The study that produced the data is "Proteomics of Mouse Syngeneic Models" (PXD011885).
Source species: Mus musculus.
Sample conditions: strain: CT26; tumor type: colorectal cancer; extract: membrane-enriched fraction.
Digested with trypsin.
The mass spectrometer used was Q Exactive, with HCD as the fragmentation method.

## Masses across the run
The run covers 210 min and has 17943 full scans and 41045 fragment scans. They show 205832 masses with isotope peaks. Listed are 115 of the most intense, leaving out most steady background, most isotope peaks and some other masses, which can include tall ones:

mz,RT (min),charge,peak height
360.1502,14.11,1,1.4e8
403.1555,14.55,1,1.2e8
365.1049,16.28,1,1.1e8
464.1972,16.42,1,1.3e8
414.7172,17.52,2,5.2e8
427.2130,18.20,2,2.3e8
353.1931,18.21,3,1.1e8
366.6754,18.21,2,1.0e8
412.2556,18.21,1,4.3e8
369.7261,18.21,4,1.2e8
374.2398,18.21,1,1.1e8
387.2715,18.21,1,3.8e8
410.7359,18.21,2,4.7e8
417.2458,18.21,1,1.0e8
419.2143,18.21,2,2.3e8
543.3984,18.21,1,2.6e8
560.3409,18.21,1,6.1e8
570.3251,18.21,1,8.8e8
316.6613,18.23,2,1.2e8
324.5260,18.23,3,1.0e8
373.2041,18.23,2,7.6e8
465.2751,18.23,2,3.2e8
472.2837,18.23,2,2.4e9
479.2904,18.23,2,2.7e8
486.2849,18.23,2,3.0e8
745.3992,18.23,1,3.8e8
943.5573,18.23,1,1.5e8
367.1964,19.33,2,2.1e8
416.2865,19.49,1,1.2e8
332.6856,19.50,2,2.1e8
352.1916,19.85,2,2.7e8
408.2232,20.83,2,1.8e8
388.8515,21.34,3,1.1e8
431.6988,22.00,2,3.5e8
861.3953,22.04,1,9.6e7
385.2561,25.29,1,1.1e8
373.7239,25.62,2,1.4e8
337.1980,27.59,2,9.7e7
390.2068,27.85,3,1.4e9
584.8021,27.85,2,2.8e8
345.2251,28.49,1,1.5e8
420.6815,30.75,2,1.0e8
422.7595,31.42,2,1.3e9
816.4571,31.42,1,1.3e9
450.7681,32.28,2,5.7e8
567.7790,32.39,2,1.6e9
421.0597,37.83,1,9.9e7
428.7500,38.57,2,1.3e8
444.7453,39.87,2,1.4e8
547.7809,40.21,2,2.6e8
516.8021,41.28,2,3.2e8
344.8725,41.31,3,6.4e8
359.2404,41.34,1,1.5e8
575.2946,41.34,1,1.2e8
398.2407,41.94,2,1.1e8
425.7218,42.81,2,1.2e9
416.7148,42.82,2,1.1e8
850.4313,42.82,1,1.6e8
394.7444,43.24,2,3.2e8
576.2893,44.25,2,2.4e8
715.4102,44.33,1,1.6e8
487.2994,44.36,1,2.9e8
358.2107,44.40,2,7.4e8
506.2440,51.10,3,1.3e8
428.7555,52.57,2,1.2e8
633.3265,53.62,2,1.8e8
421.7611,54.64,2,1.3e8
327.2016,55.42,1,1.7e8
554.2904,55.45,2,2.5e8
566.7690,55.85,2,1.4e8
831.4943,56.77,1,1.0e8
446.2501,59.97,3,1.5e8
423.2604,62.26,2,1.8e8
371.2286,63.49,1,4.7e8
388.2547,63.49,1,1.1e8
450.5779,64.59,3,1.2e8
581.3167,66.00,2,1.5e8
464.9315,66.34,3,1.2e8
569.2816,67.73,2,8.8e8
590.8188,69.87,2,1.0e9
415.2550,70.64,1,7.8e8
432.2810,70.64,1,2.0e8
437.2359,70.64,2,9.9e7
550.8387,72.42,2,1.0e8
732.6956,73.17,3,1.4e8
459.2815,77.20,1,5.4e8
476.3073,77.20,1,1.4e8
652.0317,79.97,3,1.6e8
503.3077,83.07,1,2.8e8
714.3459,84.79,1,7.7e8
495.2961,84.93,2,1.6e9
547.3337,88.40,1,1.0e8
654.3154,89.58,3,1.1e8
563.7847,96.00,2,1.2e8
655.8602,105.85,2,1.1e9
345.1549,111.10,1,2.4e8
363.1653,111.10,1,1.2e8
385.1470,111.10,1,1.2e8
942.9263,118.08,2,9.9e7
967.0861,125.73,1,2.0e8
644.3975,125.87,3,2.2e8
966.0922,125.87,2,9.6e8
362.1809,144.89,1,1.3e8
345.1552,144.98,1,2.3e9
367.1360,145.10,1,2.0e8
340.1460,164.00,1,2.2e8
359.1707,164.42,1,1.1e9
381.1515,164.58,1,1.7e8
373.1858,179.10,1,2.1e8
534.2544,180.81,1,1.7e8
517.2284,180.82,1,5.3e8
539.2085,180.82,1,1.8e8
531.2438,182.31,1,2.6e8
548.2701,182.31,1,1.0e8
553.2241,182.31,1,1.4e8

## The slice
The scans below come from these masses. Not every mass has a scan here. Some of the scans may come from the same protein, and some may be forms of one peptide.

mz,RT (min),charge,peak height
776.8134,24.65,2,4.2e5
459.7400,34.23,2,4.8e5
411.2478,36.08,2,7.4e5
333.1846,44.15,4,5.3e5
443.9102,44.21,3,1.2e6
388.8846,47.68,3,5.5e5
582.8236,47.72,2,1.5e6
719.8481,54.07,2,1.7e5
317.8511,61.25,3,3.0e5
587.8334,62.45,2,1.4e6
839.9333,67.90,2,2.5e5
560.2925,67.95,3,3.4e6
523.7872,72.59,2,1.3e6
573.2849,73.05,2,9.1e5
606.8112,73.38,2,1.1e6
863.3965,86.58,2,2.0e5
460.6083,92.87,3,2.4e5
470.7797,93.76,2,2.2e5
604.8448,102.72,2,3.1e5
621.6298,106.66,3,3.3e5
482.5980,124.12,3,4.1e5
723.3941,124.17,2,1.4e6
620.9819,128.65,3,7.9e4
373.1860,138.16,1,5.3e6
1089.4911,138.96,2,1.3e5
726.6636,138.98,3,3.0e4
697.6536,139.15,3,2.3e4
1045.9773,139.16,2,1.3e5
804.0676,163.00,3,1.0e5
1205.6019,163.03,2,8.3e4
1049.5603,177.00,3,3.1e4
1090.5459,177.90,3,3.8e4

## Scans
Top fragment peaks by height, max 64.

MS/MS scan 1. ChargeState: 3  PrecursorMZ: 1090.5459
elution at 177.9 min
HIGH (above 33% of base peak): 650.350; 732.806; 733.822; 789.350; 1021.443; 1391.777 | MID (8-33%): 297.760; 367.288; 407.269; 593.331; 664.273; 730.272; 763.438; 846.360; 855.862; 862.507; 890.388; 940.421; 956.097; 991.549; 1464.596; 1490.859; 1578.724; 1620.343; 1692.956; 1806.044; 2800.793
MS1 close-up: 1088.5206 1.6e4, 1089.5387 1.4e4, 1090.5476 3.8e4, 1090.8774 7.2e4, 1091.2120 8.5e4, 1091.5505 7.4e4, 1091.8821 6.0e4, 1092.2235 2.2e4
Interpretation: M(+15.99)FQST(-18.01)AGSGGVQEDALMAVSTLVEVLGGEFLK (prob. 0.10); else M(+15.99)FQS(-18.01)TAGSGGVQEDALMAVSTLVEVLGGEFLK (prob. 0.10); else M(+15.99)FQSTAGS(-18.01)GGVQEDALMAVSTLVEVLGGEFLK (prob. 0.10)
The peaks do not settle the modification site.
From: Importin subunit beta-1 (Kpnb1, P70168), if the peptide is right
Fragment annotation (best match): 407.269 is y3, 593.331 is y5, 650.350 is y6, 664.273 is b6, 763.438 is y7, 862.507 is y8, 991.549 is y9, 1021.443 is b11, 1391.777 is y13, 1464.596 is b15, 1490.859 is y14, 1692.956 is y16, 1806.044 is y17

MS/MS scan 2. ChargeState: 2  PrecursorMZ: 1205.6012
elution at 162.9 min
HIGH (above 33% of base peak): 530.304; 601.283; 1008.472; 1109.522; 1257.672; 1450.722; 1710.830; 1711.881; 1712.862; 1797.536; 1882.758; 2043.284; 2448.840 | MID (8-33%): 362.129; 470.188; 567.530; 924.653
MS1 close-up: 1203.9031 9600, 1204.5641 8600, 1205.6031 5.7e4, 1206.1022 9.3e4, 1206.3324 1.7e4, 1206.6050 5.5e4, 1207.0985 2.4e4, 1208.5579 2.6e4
Interpretation: SDADLVVFLNNLTSFEDQLNR (prob. 0.90)
From: 2'-5'-oligoadenylate synthase 1A (Oas1a, P11928)
Fragment annotation: 530.304 is y4, 601.283 is b6, 1008.472 is y8, 1109.522 is y9, 1710.830 is y14

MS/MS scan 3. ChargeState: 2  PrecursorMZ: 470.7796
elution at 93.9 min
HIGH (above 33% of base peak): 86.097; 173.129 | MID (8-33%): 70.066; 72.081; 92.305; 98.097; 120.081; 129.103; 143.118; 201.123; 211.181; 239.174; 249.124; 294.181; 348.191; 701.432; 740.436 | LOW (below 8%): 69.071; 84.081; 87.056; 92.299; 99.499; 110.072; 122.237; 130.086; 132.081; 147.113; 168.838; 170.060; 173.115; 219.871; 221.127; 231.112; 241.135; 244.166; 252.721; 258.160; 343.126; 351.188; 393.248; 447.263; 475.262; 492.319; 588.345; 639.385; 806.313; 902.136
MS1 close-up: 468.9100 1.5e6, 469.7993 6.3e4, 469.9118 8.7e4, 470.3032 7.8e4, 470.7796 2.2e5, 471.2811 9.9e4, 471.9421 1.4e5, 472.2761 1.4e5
Interpretation: SITFVVFK (prob. 0.99)
From: Carnitine O-palmitoyltransferase 1, liver isoform (Cpt1a, P97742)
Fragment annotation: 72.081 is Imm-V, 84.081 is Imm-K-NH3, 86.097 is Imm-L/I, 120.081 is Imm-F, 129.103 is y1-H2O, 130.086 is y1-NH3, 147.113 is y1, 173.129 is a2, 201.123 is b2, 221.127 is int. TF-CO, 231.112 is int. TF-H2O, 249.124 is int. TF, 294.181 is y2, 348.191 is int. TFV, 393.248 is y3, 447.263 is int. TFVV, 492.319 is y4, 639.385 is y5, 740.436 is y6

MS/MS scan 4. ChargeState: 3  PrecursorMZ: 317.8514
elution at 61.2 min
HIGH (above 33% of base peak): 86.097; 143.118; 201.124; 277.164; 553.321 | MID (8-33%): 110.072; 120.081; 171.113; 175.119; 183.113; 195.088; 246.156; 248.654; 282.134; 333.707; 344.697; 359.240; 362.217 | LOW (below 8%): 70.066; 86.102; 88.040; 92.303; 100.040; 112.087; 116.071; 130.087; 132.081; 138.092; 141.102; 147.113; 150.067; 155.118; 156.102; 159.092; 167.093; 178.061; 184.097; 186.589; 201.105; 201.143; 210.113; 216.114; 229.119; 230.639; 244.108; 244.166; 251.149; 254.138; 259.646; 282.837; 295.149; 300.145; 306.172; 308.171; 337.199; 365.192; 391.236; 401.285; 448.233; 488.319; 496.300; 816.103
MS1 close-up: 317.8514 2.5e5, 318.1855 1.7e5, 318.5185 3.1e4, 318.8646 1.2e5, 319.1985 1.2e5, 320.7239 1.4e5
Interpretation: DLGLGHLAR (prob. 0.99)
From: RRP12-like protein (Rrp12, Q6P5B0)
Fragment annotation: 86.097 is Imm-L/I, 88.040 is a1, 110.072 is Imm-H, 112.087 is Imm-R-NH3, 143.118 is int. LG-CO, 167.093 is int. GH-CO, 171.113 is int. LG, 175.119 is y1, 195.088 is int. GH, 201.124 is a2, 229.119 is b2, 246.156 is y2, 248.654 is y4++, 251.149 is int. HL, 277.164 is y5++, 308.171 is int. LGH, 333.707 is y6++, 359.240 is y3, 362.217 is y7++, 365.192 is int. GLGH, 496.300 is y4, 553.321 is y5

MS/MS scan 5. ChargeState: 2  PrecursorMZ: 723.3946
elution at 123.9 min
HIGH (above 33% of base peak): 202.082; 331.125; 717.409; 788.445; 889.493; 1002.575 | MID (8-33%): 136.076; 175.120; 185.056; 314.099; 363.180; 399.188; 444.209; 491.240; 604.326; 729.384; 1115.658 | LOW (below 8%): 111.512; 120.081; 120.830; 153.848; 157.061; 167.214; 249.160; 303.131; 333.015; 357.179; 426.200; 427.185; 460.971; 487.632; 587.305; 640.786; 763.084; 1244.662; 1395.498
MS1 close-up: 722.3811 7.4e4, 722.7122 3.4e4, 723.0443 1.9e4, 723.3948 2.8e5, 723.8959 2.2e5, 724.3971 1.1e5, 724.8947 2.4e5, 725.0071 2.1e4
Interpretation: SNEILTAIIQGMR (prob. 0.99)
From: Importin subunit beta-1 (Kpnb1, P70168)
Fragment annotation: 175.120 is y1, 185.056 is b2-NH3, 202.082 is b2, 303.131 is a3, 314.099 is b3-NH3, 331.125 is b3, 357.179 is int. NEI, 363.180 is y3, 426.200 is b4-H2O, 427.185 is b4-NH3, 444.209 is b4, 491.240 is y4, 604.326 is y5, 717.409 is y6, 729.384 is b7, 788.445 is y7, 889.493 is y8, 1002.575 is y9, 1115.658 is y10

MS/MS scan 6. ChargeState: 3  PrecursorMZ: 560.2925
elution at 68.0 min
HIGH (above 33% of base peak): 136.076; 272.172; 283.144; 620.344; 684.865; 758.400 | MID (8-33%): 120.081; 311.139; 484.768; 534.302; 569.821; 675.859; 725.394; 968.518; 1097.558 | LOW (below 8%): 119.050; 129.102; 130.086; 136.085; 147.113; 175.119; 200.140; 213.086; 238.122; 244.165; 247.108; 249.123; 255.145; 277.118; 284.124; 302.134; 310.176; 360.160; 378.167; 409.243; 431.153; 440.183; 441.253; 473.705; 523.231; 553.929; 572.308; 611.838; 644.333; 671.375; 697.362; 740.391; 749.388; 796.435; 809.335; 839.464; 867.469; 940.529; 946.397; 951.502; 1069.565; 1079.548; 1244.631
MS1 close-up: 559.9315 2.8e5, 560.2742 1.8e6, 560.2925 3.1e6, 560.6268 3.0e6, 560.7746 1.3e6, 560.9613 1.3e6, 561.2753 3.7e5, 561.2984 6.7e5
Interpretation: YFETAVSRPGLGEPR (prob. 0.99)
From: H-2 class I histocompatibility antigen, L-D alpha chain (H2-L, P01897)
Fragment annotation: 120.081 is Imm-F, 136.076 is Imm-Y, 175.119 is y1, 249.123 is int. FE-CO, 255.145 is y2-NH3, 272.172 is y2, 277.118 is int. FE, 283.144 is a2, 284.124 is int. GEP, 302.134 is int. ETA, 311.139 is b2, 378.167 is int. FET, 440.183 is b3, 441.253 is y8++, 484.768 is y9++, 534.302 is y10++, 569.821 is y11++, 620.344 is y12++, 675.859 is y13-H2O++, 684.865 is y13++, 725.394 is y7, 749.388 is y14-H2O++, 758.400 is y14++, 951.502 is y9-NH3

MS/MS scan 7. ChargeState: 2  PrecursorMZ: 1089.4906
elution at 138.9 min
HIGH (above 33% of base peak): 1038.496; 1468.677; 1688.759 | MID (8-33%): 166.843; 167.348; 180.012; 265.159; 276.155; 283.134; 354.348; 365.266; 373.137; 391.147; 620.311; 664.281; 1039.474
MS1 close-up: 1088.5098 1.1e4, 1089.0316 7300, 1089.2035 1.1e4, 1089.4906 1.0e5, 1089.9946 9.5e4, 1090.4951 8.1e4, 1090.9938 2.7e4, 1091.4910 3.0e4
Interpretation: SSSEVGYDAMLGDFVNMVEK (prob. 0.90)
From: 60 kDa heat shock protein, mitochondrial (Hspd1, P63038)
Fragment annotation: 276.155 is y2, 373.137 is b4-H2O, 391.147 is b4, 620.311 is y5, 1038.496 is y9, 1468.677 is y13, 1688.759 is y15

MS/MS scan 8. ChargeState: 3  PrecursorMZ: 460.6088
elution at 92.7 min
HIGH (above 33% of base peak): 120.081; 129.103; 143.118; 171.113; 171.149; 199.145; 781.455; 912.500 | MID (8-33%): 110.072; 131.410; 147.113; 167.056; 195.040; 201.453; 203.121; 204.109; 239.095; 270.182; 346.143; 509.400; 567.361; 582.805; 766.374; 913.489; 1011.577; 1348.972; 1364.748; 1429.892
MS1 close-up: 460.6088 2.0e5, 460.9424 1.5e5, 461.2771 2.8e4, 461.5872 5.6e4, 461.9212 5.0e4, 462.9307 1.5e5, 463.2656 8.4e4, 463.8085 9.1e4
Interpretation: VAVVVMDVVHLAK (prob. 0.99)
From: RRP12-like protein (Rrp12, Q6P5B0)
Fragment annotation: 110.072 is Imm-H, 129.103 is y1-H2O, 143.118 is a2, 147.113 is y1, 171.113 is b2, 171.149 is int. VV-CO, 199.145 is int. VV, 270.182 is b3, 346.143 is int. VMD, 567.361 is y5, 781.455 is y7, 912.500 is y8, 1011.577 is y9

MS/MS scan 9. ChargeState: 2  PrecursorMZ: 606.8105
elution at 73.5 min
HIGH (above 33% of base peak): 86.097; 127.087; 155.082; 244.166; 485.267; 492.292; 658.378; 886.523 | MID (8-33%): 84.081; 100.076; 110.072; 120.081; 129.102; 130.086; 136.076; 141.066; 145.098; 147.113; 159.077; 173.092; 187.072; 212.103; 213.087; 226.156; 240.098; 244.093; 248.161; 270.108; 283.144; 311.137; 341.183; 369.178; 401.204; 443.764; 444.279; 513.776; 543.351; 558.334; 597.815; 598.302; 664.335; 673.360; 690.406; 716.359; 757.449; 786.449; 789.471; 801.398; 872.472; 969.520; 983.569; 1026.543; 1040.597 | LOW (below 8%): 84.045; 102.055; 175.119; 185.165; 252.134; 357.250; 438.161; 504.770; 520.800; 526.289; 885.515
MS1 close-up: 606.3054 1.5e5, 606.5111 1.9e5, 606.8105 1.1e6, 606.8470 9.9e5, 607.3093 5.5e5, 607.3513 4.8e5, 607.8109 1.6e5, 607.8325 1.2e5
Interpretation: GEGPDVDVSLPK (prob. 0.99)
From: AHNAK nucleoprotein (Ahnak, E9Q616)
Fragment annotation: 84.045 is Imm-E-H2O, 84.081 is Imm-K-NH3, 86.097 is Imm-L/I, 102.055 is Imm-E, 129.102 is y1-H2O, 130.086 is y1-NH3, 147.113 is y1, 159.077 is a2, 187.072 is b2, 226.156 is y2-H2O, 244.093 is b3, 244.166 is y2, 270.108 is int. GPD, 357.250 is y3, 369.178 is int. GPDV, 401.204 is int. VDVS, 438.161 is b5-H2O, 444.279 is y4, 485.267 is y9++, 504.770 is y10-H2O++, 513.776 is y10++, 543.351 is y5, 598.302 is prec-NH3++, 658.378 is y6, 757.449 is y7, 872.472 is y8, 969.520 is y9, 1026.543 is y10

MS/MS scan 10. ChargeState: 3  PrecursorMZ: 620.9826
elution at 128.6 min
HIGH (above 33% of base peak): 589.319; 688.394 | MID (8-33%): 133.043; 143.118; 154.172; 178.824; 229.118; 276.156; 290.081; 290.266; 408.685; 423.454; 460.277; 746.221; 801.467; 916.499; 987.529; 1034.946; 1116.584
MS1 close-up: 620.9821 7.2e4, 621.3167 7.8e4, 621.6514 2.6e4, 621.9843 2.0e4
Interpretation: GLC(+57.02)ESVVEADLVEALEK (prob. 0.99)
From: Heterogeneous nuclear ribonucleoprotein L-like (Hnrnpll, Q921F4)
Fragment annotation: 133.043 is Imm-C(cam), 143.118 is a2, 229.118 is int. VE, 276.156 is y2, 290.081 is int. C(+57.02)E, 460.277 is y4, 589.319 is y5, 688.394 is y6, 801.467 is y7, 916.499 is y8, 987.529 is y9, 1116.584 is y10

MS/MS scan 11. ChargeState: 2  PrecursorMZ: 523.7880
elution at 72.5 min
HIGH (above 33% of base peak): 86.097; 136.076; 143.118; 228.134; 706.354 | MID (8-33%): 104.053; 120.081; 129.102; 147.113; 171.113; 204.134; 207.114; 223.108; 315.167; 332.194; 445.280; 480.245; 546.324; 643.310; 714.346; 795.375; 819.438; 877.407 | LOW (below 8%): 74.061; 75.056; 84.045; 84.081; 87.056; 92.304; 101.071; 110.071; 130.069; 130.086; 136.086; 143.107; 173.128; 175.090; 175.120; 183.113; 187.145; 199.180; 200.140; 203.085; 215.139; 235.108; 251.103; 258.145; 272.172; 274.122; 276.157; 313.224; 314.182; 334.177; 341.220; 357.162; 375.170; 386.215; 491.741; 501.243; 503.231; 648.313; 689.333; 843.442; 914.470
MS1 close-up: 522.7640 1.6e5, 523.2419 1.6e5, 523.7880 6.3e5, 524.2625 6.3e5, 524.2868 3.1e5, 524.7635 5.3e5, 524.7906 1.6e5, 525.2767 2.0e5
Interpretation: GGLLC(+57.02)TLQGK (prob. 0.99)
From: GPI-anchor transamidase component GPAA1 (Gpaa1, Q9WTK3)
Fragment annotation: 74.061 is Imm-T, 84.045 is Imm-Q-NH3, 84.081 is Imm-K-NH3, 86.097 is Imm-L/I, 87.056 is a2, 101.071 is Imm-Q, 129.102 is y1-H2O, 130.086 is y1-NH3, 143.118 is int. GL-CO, 147.113 is y1, 171.113 is int. GL, 187.145 is int. TL-CO, 200.140 is a3, 204.134 is y2, 215.139 is int. TL, 228.134 is b3, 274.122 is int. LC(+57.02), 313.224 is a4, 314.182 is y3-H2O, 315.167 is y3-NH3, 332.194 is y3, 341.220 is b4, 357.162 is int. LC(+57.02)T-H2O, 375.170 is int. LC(+57.02)T, 445.280 is y4, 501.243 is b5, 503.231 is int. C(+57.02)TLQ, 546.324 is y5, 689.333 is y6-NH3, 706.354 is y6, 819.438 is y7, 843.442 is b8

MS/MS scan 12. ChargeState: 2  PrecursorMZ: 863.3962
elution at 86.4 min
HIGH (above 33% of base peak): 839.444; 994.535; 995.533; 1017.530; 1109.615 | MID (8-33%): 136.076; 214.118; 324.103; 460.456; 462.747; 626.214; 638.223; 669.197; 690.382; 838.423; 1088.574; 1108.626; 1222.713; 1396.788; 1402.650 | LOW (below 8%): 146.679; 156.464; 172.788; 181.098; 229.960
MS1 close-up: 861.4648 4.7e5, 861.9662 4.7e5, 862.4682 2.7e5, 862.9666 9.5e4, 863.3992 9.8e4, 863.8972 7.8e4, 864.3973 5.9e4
Interpretation: YC(+57.02)NEAAPETPLDFAK (prob. 0.90)
From: Nucleolar complex protein 3 homolog (Noc3l, Q8VI84)
Fragment annotation: 136.076 is Imm-Y, 324.103 is b2, 638.223 is b5, 690.382 is y6, 1017.530 is y9, 1088.574 is y10

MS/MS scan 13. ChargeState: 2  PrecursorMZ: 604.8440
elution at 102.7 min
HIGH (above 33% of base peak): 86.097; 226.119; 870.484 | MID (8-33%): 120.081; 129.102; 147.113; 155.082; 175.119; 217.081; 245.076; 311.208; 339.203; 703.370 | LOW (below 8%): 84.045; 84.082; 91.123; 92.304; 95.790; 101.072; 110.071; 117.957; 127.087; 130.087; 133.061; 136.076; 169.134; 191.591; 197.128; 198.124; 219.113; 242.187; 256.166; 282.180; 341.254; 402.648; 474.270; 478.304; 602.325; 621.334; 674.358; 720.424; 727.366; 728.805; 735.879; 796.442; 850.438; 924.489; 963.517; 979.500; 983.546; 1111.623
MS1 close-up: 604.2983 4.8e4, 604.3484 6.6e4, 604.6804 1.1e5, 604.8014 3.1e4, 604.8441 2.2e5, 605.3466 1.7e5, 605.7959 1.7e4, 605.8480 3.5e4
Interpretation: PGALPVAWLER (prob. 0.99)
From: GPI-anchor transamidase component GPAA1 (Gpaa1, Q9WTK3)
Fragment annotation: 84.045 is Imm-E-H2O, 86.097 is Imm-L/I, 127.087 is a2, 155.082 is b2, 169.134 is int. PV-CO, 175.119 is y1, 197.128 is int. PV, 198.124 is a3, 226.119 is b3, 282.180 is int. ALP, 311.208 is a4, 339.203 is b4, 674.358 is y5, 870.484 is y7, 1111.623 is y10

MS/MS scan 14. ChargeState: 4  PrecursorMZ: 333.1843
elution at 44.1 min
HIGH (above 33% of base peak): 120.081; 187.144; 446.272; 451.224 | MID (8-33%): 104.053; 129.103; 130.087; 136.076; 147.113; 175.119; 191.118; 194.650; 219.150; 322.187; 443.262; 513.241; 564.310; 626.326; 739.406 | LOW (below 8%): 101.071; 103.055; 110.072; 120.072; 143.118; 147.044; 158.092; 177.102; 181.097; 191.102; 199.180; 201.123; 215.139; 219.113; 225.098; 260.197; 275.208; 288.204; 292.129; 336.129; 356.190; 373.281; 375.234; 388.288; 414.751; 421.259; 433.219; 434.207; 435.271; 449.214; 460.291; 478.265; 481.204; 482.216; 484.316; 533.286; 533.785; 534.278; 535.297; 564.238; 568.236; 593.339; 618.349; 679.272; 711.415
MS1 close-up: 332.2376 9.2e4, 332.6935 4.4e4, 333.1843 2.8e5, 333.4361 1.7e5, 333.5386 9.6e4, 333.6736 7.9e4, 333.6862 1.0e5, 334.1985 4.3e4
Interpretation: FVQSHLDDLKK (prob. 0.95)
From: RRP12-like protein (Rrp12, Q6P5B0)
Fragment annotation: 101.071 is Imm-Q, 110.072 is Imm-H, 120.081 is Imm-F, 129.103 is y1-H2O, 130.087 is y1-NH3, 147.113 is y1, 194.650 is y3++, 219.150 is a2, 275.208 is y2, 388.288 is y3, 478.265 is y8++, 481.204 is int. HLDD, 533.286 is y9-H2O++, 533.785 is y9-NH3++, 618.349 is y5

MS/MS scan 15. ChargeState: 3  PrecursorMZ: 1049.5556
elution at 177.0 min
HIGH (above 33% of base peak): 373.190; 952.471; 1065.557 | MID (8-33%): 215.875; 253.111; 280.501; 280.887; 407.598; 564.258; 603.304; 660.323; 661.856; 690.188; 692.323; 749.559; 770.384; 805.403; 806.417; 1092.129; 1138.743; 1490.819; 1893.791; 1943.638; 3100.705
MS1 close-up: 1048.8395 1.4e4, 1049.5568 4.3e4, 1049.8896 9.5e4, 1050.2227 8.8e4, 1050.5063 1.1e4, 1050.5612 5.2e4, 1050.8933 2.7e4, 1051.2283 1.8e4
Interpretation: IVC(+57.02)VMGPIDDSVASLVIAQLLFLQSESNK (prob. 0.90)
From: ATP-dependent Clp protease proteolytic subunit, mitochondrial (Clpp, O88696)
Fragment annotation: 373.190 is b3, 564.258 is y5, 603.304 is b5, 660.323 is b6, 692.323 is y6, 805.403 is y7, 952.471 is y8, 1065.557 is y9, 1490.819 is y13

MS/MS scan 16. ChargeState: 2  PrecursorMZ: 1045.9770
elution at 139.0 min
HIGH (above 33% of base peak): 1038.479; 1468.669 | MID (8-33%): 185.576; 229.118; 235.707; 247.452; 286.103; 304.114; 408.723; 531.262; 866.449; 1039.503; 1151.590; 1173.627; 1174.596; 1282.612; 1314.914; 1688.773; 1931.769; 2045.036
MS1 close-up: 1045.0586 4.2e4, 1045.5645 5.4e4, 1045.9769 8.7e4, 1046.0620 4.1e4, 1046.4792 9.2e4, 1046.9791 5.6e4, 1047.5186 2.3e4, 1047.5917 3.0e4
Compared with scan 7, this peptide measures about 87.03 Da lighter. The peaks in common include that scan's y9, y13 and y15. Shifted by that mass: scan 7's b4 to 304.114 (b3 here).
Interpretation: SSEVGYDAMLGDFVNMVEK (prob. 0.90)
From: 60 kDa heat shock protein, mitochondrial (Hspd1, P63038)
Fragment annotation: 229.118 is int. EV, 286.103 is b3-H2O, 304.114 is b3, 866.449 is y7, 1038.479 is y9, 1151.590 is y10, 1282.612 is y11, 1468.669 is y13, 1688.773 is y15

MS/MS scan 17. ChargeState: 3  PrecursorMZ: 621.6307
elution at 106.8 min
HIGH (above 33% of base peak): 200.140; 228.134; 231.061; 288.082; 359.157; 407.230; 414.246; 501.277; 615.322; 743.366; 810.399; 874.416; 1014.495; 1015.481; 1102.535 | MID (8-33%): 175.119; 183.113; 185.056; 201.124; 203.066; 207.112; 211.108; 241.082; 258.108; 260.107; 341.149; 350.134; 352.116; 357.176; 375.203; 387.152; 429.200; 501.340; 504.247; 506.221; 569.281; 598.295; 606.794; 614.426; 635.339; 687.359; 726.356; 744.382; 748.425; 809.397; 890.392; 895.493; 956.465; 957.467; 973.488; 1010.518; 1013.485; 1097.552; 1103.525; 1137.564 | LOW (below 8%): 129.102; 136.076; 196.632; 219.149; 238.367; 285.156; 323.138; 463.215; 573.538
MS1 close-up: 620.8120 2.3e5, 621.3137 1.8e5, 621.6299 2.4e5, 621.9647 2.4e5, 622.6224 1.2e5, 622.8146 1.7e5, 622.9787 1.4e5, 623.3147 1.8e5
Interpretation: DDGVFVQEVMQNSPAAR (prob. 0.99)
From: AHNAK nucleoprotein (Ahnak, E9Q616)
Fragment annotation: 175.119 is y1, 200.140 is int. VQ-CO, 203.066 is a2, 228.134 is int. VQ, 231.061 is b2, 258.108 is int. QE, 260.107 is int. MQ, 288.082 is b3, 357.176 is int. VQE, 359.157 is a4, 375.203 is int. FVQ, 387.152 is b4, 414.246 is y4, 429.200 is y8-NH3++, 501.277 is y5, 504.247 is int. FVQE, 598.295 is y6-NH3, 606.794 is y11-H2O++, 615.322 is y6, 726.356 is y7-NH3, 874.416 is y8, 890.392 is b8, 956.465 is y9-NH3, 973.488 is y9, 1102.535 is y10

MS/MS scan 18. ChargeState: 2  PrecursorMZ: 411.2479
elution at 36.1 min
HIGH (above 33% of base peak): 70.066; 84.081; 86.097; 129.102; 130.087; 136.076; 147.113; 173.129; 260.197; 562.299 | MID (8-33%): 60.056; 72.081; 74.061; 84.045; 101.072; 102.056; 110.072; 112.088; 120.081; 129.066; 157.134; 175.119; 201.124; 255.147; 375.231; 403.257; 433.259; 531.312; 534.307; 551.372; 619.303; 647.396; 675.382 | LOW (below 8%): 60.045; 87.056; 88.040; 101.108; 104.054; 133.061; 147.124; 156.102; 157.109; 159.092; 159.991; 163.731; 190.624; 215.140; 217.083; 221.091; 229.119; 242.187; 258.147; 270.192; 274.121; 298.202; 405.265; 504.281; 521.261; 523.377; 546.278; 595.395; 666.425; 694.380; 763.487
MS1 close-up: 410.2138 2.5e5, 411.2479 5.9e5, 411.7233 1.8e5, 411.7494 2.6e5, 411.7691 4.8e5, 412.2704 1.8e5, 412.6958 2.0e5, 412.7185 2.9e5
Interpretation: no reliable match

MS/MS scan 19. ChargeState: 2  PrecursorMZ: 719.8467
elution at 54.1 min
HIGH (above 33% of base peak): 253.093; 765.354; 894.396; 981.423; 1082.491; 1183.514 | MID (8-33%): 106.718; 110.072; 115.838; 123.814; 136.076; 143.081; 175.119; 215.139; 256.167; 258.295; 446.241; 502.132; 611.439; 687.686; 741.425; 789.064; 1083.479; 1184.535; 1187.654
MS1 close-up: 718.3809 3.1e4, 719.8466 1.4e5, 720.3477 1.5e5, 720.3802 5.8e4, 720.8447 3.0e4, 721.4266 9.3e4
Interpretation: AALTTSESTMAAER (prob. 0.99)
From: Probable ATP-dependent RNA helicase DDX20 (Ddx20, Q9JJY4)
Fragment annotation: 143.081 is b2, 175.119 is y1, 215.139 is int. LT, 256.167 is b3, 446.241 is y4, 765.354 is y7, 894.396 is y8, 981.423 is y9, 1082.491 is y10, 1183.514 is y11

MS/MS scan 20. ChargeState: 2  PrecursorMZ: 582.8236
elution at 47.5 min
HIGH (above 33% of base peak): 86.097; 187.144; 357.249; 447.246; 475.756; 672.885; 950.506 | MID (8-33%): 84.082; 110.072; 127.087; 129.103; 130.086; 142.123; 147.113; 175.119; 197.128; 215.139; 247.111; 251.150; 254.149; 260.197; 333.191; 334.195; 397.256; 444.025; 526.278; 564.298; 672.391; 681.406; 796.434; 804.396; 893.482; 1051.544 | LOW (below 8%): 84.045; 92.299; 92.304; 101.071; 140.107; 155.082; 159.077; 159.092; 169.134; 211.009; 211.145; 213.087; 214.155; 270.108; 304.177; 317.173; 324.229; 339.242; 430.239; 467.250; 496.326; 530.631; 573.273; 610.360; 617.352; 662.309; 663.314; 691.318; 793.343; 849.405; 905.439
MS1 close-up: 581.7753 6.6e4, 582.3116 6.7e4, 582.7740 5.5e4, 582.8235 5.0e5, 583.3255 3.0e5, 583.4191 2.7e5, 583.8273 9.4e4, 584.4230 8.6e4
Interpretation: ITGPDANVHLK (prob. 0.99)
From: AHNAK nucleoprotein (Ahnak, E9Q616)
Fragment annotation: 84.082 is Imm-K-NH3, 86.097 is Imm-L/I, 110.072 is Imm-H, 127.087 is int. GP-CO, 129.103 is y1-H2O, 130.086 is y1-NH3, 147.113 is y1, 155.082 is int. GP, 159.077 is int. TG, 187.144 is a2, 197.128 is b2-H2O, 213.087 is int. PD, 215.139 is b2, 251.150 is int. HL, 254.149 is b3-H2O, 260.197 is y2, 270.108 is int. GPD, 397.256 is y3, 447.246 is y8++, 467.250 is y9-NH3++, 475.756 is y9++, 496.326 is y4, 526.278 is y10++, 610.360 is y5, 681.406 is y6, 796.434 is y7, 893.482 is y8, 905.439 is b9, 950.506 is y9, 1051.544 is y10

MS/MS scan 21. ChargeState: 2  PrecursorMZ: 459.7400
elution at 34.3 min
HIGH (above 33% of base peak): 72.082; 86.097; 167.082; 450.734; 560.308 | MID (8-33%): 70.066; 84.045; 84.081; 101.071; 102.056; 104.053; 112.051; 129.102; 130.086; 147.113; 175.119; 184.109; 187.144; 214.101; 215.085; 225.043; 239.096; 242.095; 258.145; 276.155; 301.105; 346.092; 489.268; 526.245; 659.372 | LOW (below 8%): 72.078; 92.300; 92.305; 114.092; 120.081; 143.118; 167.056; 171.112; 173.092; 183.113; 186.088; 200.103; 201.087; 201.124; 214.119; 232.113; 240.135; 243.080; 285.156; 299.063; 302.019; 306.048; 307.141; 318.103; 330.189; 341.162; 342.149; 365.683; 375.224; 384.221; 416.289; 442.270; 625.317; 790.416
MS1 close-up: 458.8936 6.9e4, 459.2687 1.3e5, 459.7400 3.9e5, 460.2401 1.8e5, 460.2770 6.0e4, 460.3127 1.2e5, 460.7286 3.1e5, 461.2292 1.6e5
Interpretation: QMVANVEK (prob. 0.99)
From: Vesicle transport through interaction with t-SNAREs homolog 1A (Vti1a, O89116)
Fragment annotation: 72.082 is Imm-V, 84.045 is Imm-E-H2O, 84.081 is Imm-K-NH3, 101.071 is a1, 102.056 is Imm-E, 104.053 is Imm-M, 129.102 is y1-H2O, 130.086 is y1-NH3, 143.118 is int. VA-CO, 147.113 is y1, 171.112 is int. VA, 186.088 is int. AN, 214.119 is int. NV, 232.113 is a2, 242.095 is b2-H2O, 243.080 is b2-NH3, 258.145 is y2-H2O, 276.155 is y2, 285.156 is int. VAN, 330.189 is y6++, 341.162 is b3-H2O, 342.149 is b3-NH3, 375.224 is y3, 450.734 is prec-H2O++, 489.268 is y4, 526.245 is b5-H2O, 560.308 is y5, 625.317 is b6-H2O, 659.372 is y6, 790.416 is y7

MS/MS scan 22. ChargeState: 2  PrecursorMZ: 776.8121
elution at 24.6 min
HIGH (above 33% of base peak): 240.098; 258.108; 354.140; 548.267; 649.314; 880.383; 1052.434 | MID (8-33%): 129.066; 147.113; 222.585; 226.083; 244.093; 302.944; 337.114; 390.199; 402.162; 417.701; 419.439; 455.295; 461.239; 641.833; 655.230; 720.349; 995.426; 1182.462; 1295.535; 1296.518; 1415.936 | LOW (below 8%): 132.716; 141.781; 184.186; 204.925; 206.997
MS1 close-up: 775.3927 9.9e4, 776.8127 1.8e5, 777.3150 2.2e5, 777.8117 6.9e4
Interpretation: EQNEGDC(+57.02)ATSANEK (prob. 0.99)
From: Large ribosomal subunit protein uL10m (Mrpl10, Q3TBW2)
Fragment annotation: 147.113 is y1, 226.083 is int. NE-H2O, 240.098 is b2-H2O, 244.093 is int. NE, 258.108 is b2, 354.140 is b3-H2O, 390.199 is y3, 402.162 is int. SANE, 461.239 is y4, 548.267 is y5, 649.314 is y6, 655.230 is b6-H2O, 720.349 is y7, 880.383 is y8, 1052.434 is y10, 1295.535 is y12

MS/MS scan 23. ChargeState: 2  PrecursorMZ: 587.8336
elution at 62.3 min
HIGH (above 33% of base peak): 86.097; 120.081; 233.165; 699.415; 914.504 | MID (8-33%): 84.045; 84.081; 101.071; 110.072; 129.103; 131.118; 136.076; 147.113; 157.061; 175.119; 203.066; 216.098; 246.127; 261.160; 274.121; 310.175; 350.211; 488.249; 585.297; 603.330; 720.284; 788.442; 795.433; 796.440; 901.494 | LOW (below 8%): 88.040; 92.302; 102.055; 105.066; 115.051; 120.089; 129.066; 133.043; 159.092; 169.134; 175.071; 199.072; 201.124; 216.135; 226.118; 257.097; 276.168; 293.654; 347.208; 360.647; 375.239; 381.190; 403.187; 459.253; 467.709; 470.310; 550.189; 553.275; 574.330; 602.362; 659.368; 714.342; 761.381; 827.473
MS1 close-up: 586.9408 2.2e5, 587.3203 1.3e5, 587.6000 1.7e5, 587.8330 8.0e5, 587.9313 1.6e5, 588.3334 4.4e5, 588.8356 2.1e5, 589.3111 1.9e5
Interpretation: FLSQPQVVTR (prob. 0.99)
From: Synaptogyrin-2 (Syngr2, O55101)
Fragment annotation: 84.045 is Imm-Q-NH3, 86.097 is Imm-L/I, 101.071 is Imm-Q, 120.081 is Imm-F, 175.119 is y1, 201.124 is int. LS, 216.098 is int. SQ, 226.118 is int. QP, 233.165 is a2, 261.160 is b2, 276.168 is y2, 350.211 is y6++, 375.239 is y3, 602.362 is y5, 699.415 is y6, 827.473 is y7, 914.504 is y8

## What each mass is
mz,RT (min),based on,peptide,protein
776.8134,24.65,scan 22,EQNEGDC(+57.02)ATSANEK,Mrpl10
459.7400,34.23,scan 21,QMVANVEK,Vti1a
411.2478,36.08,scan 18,unlabelled,-
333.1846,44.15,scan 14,FVQSHLDDLKK,Rrp12
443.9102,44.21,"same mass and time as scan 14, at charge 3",FVQSHLDDLKK,Rrp12
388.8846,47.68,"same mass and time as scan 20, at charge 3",ITGPDANVHLK,Ahnak
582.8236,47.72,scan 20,ITGPDANVHLK,Ahnak
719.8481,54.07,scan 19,AALTTSESTMAAER,Ddx20
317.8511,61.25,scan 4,DLGLGHLAR,Rrp12
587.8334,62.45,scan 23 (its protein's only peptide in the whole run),FLSQPQVVTR,Syngr2 (rests on one peptide)
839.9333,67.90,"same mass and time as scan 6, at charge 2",YFETAVSRPGLGEPR,H2-L
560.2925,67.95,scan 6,YFETAVSRPGLGEPR,H2-L
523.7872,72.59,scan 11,GGLLC(+57.02)TLQGK,Gpaa1
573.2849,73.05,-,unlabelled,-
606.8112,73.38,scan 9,GEGPDVDVSLPK,Ahnak
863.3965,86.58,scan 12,YC(+57.02)NEAAPETPLDFAK,Noc3l
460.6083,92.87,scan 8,VAVVVMDVVHLAK,Rrp12
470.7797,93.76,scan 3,SITFVVFK,Cpt1a
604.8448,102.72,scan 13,PGALPVAWLER,Gpaa1
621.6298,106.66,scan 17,DDGVFVQEVMQNSPAAR,Ahnak
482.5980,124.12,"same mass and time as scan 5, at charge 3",SNEILTAIIQGMR,Kpnb1
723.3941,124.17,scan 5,SNEILTAIIQGMR,Kpnb1
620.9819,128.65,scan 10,GLC(+57.02)ESVVEADLVEALEK,Hnrnpll
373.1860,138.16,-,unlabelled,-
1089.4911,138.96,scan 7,SSSEVGYDAMLGDFVNMVEK,Hspd1
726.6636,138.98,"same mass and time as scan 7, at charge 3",SSSEVGYDAMLGDFVNMVEK,Hspd1
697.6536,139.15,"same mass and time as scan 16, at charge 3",SSEVGYDAMLGDFVNMVEK,Hspd1
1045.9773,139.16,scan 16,SSEVGYDAMLGDFVNMVEK,Hspd1
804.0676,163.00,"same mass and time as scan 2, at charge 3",SDADLVVFLNNLTSFEDQLNR,Oas1a
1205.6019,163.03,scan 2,SDADLVVFLNNLTSFEDQLNR,Oas1a
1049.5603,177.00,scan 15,IVC(+57.02)VMGPIDDSVASLVIAQLLFLQSESNK,Clpp
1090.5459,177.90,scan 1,M(+15.99)FQST(-18.01)AGSGGVQEDALMAVSTLVEVLGGEFLK (only a guess),"Kpnb1, if the peptide is right"

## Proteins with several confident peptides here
- Scans 4, 8 and 14: 3 peptides of RRP12-like protein (Rrp12, Q6P5B0). These scans cover residues 408-416, 810-820 and 969-981 of its 1295 residues.
- Scans 7 and 16: 2 peptides of 60 kDa heat shock protein, mitochondrial (Hspd1, P63038). These scans cover residues 497-516 of its 573 residues.
- Scans 9, 17 and 20: 3 peptides of AHNAK nucleoprotein (Ahnak, E9Q616). These scans cover residues 30-46, 1140-1151 and 4694-4704 of its 5656 residues.
- Scans 11 and 13: 2 peptides of GPI-anchor transamidase component GPAA1 (Gpaa1, Q9WTK3). These scans cover residues 84-94 and 262-271 of its 621 residues.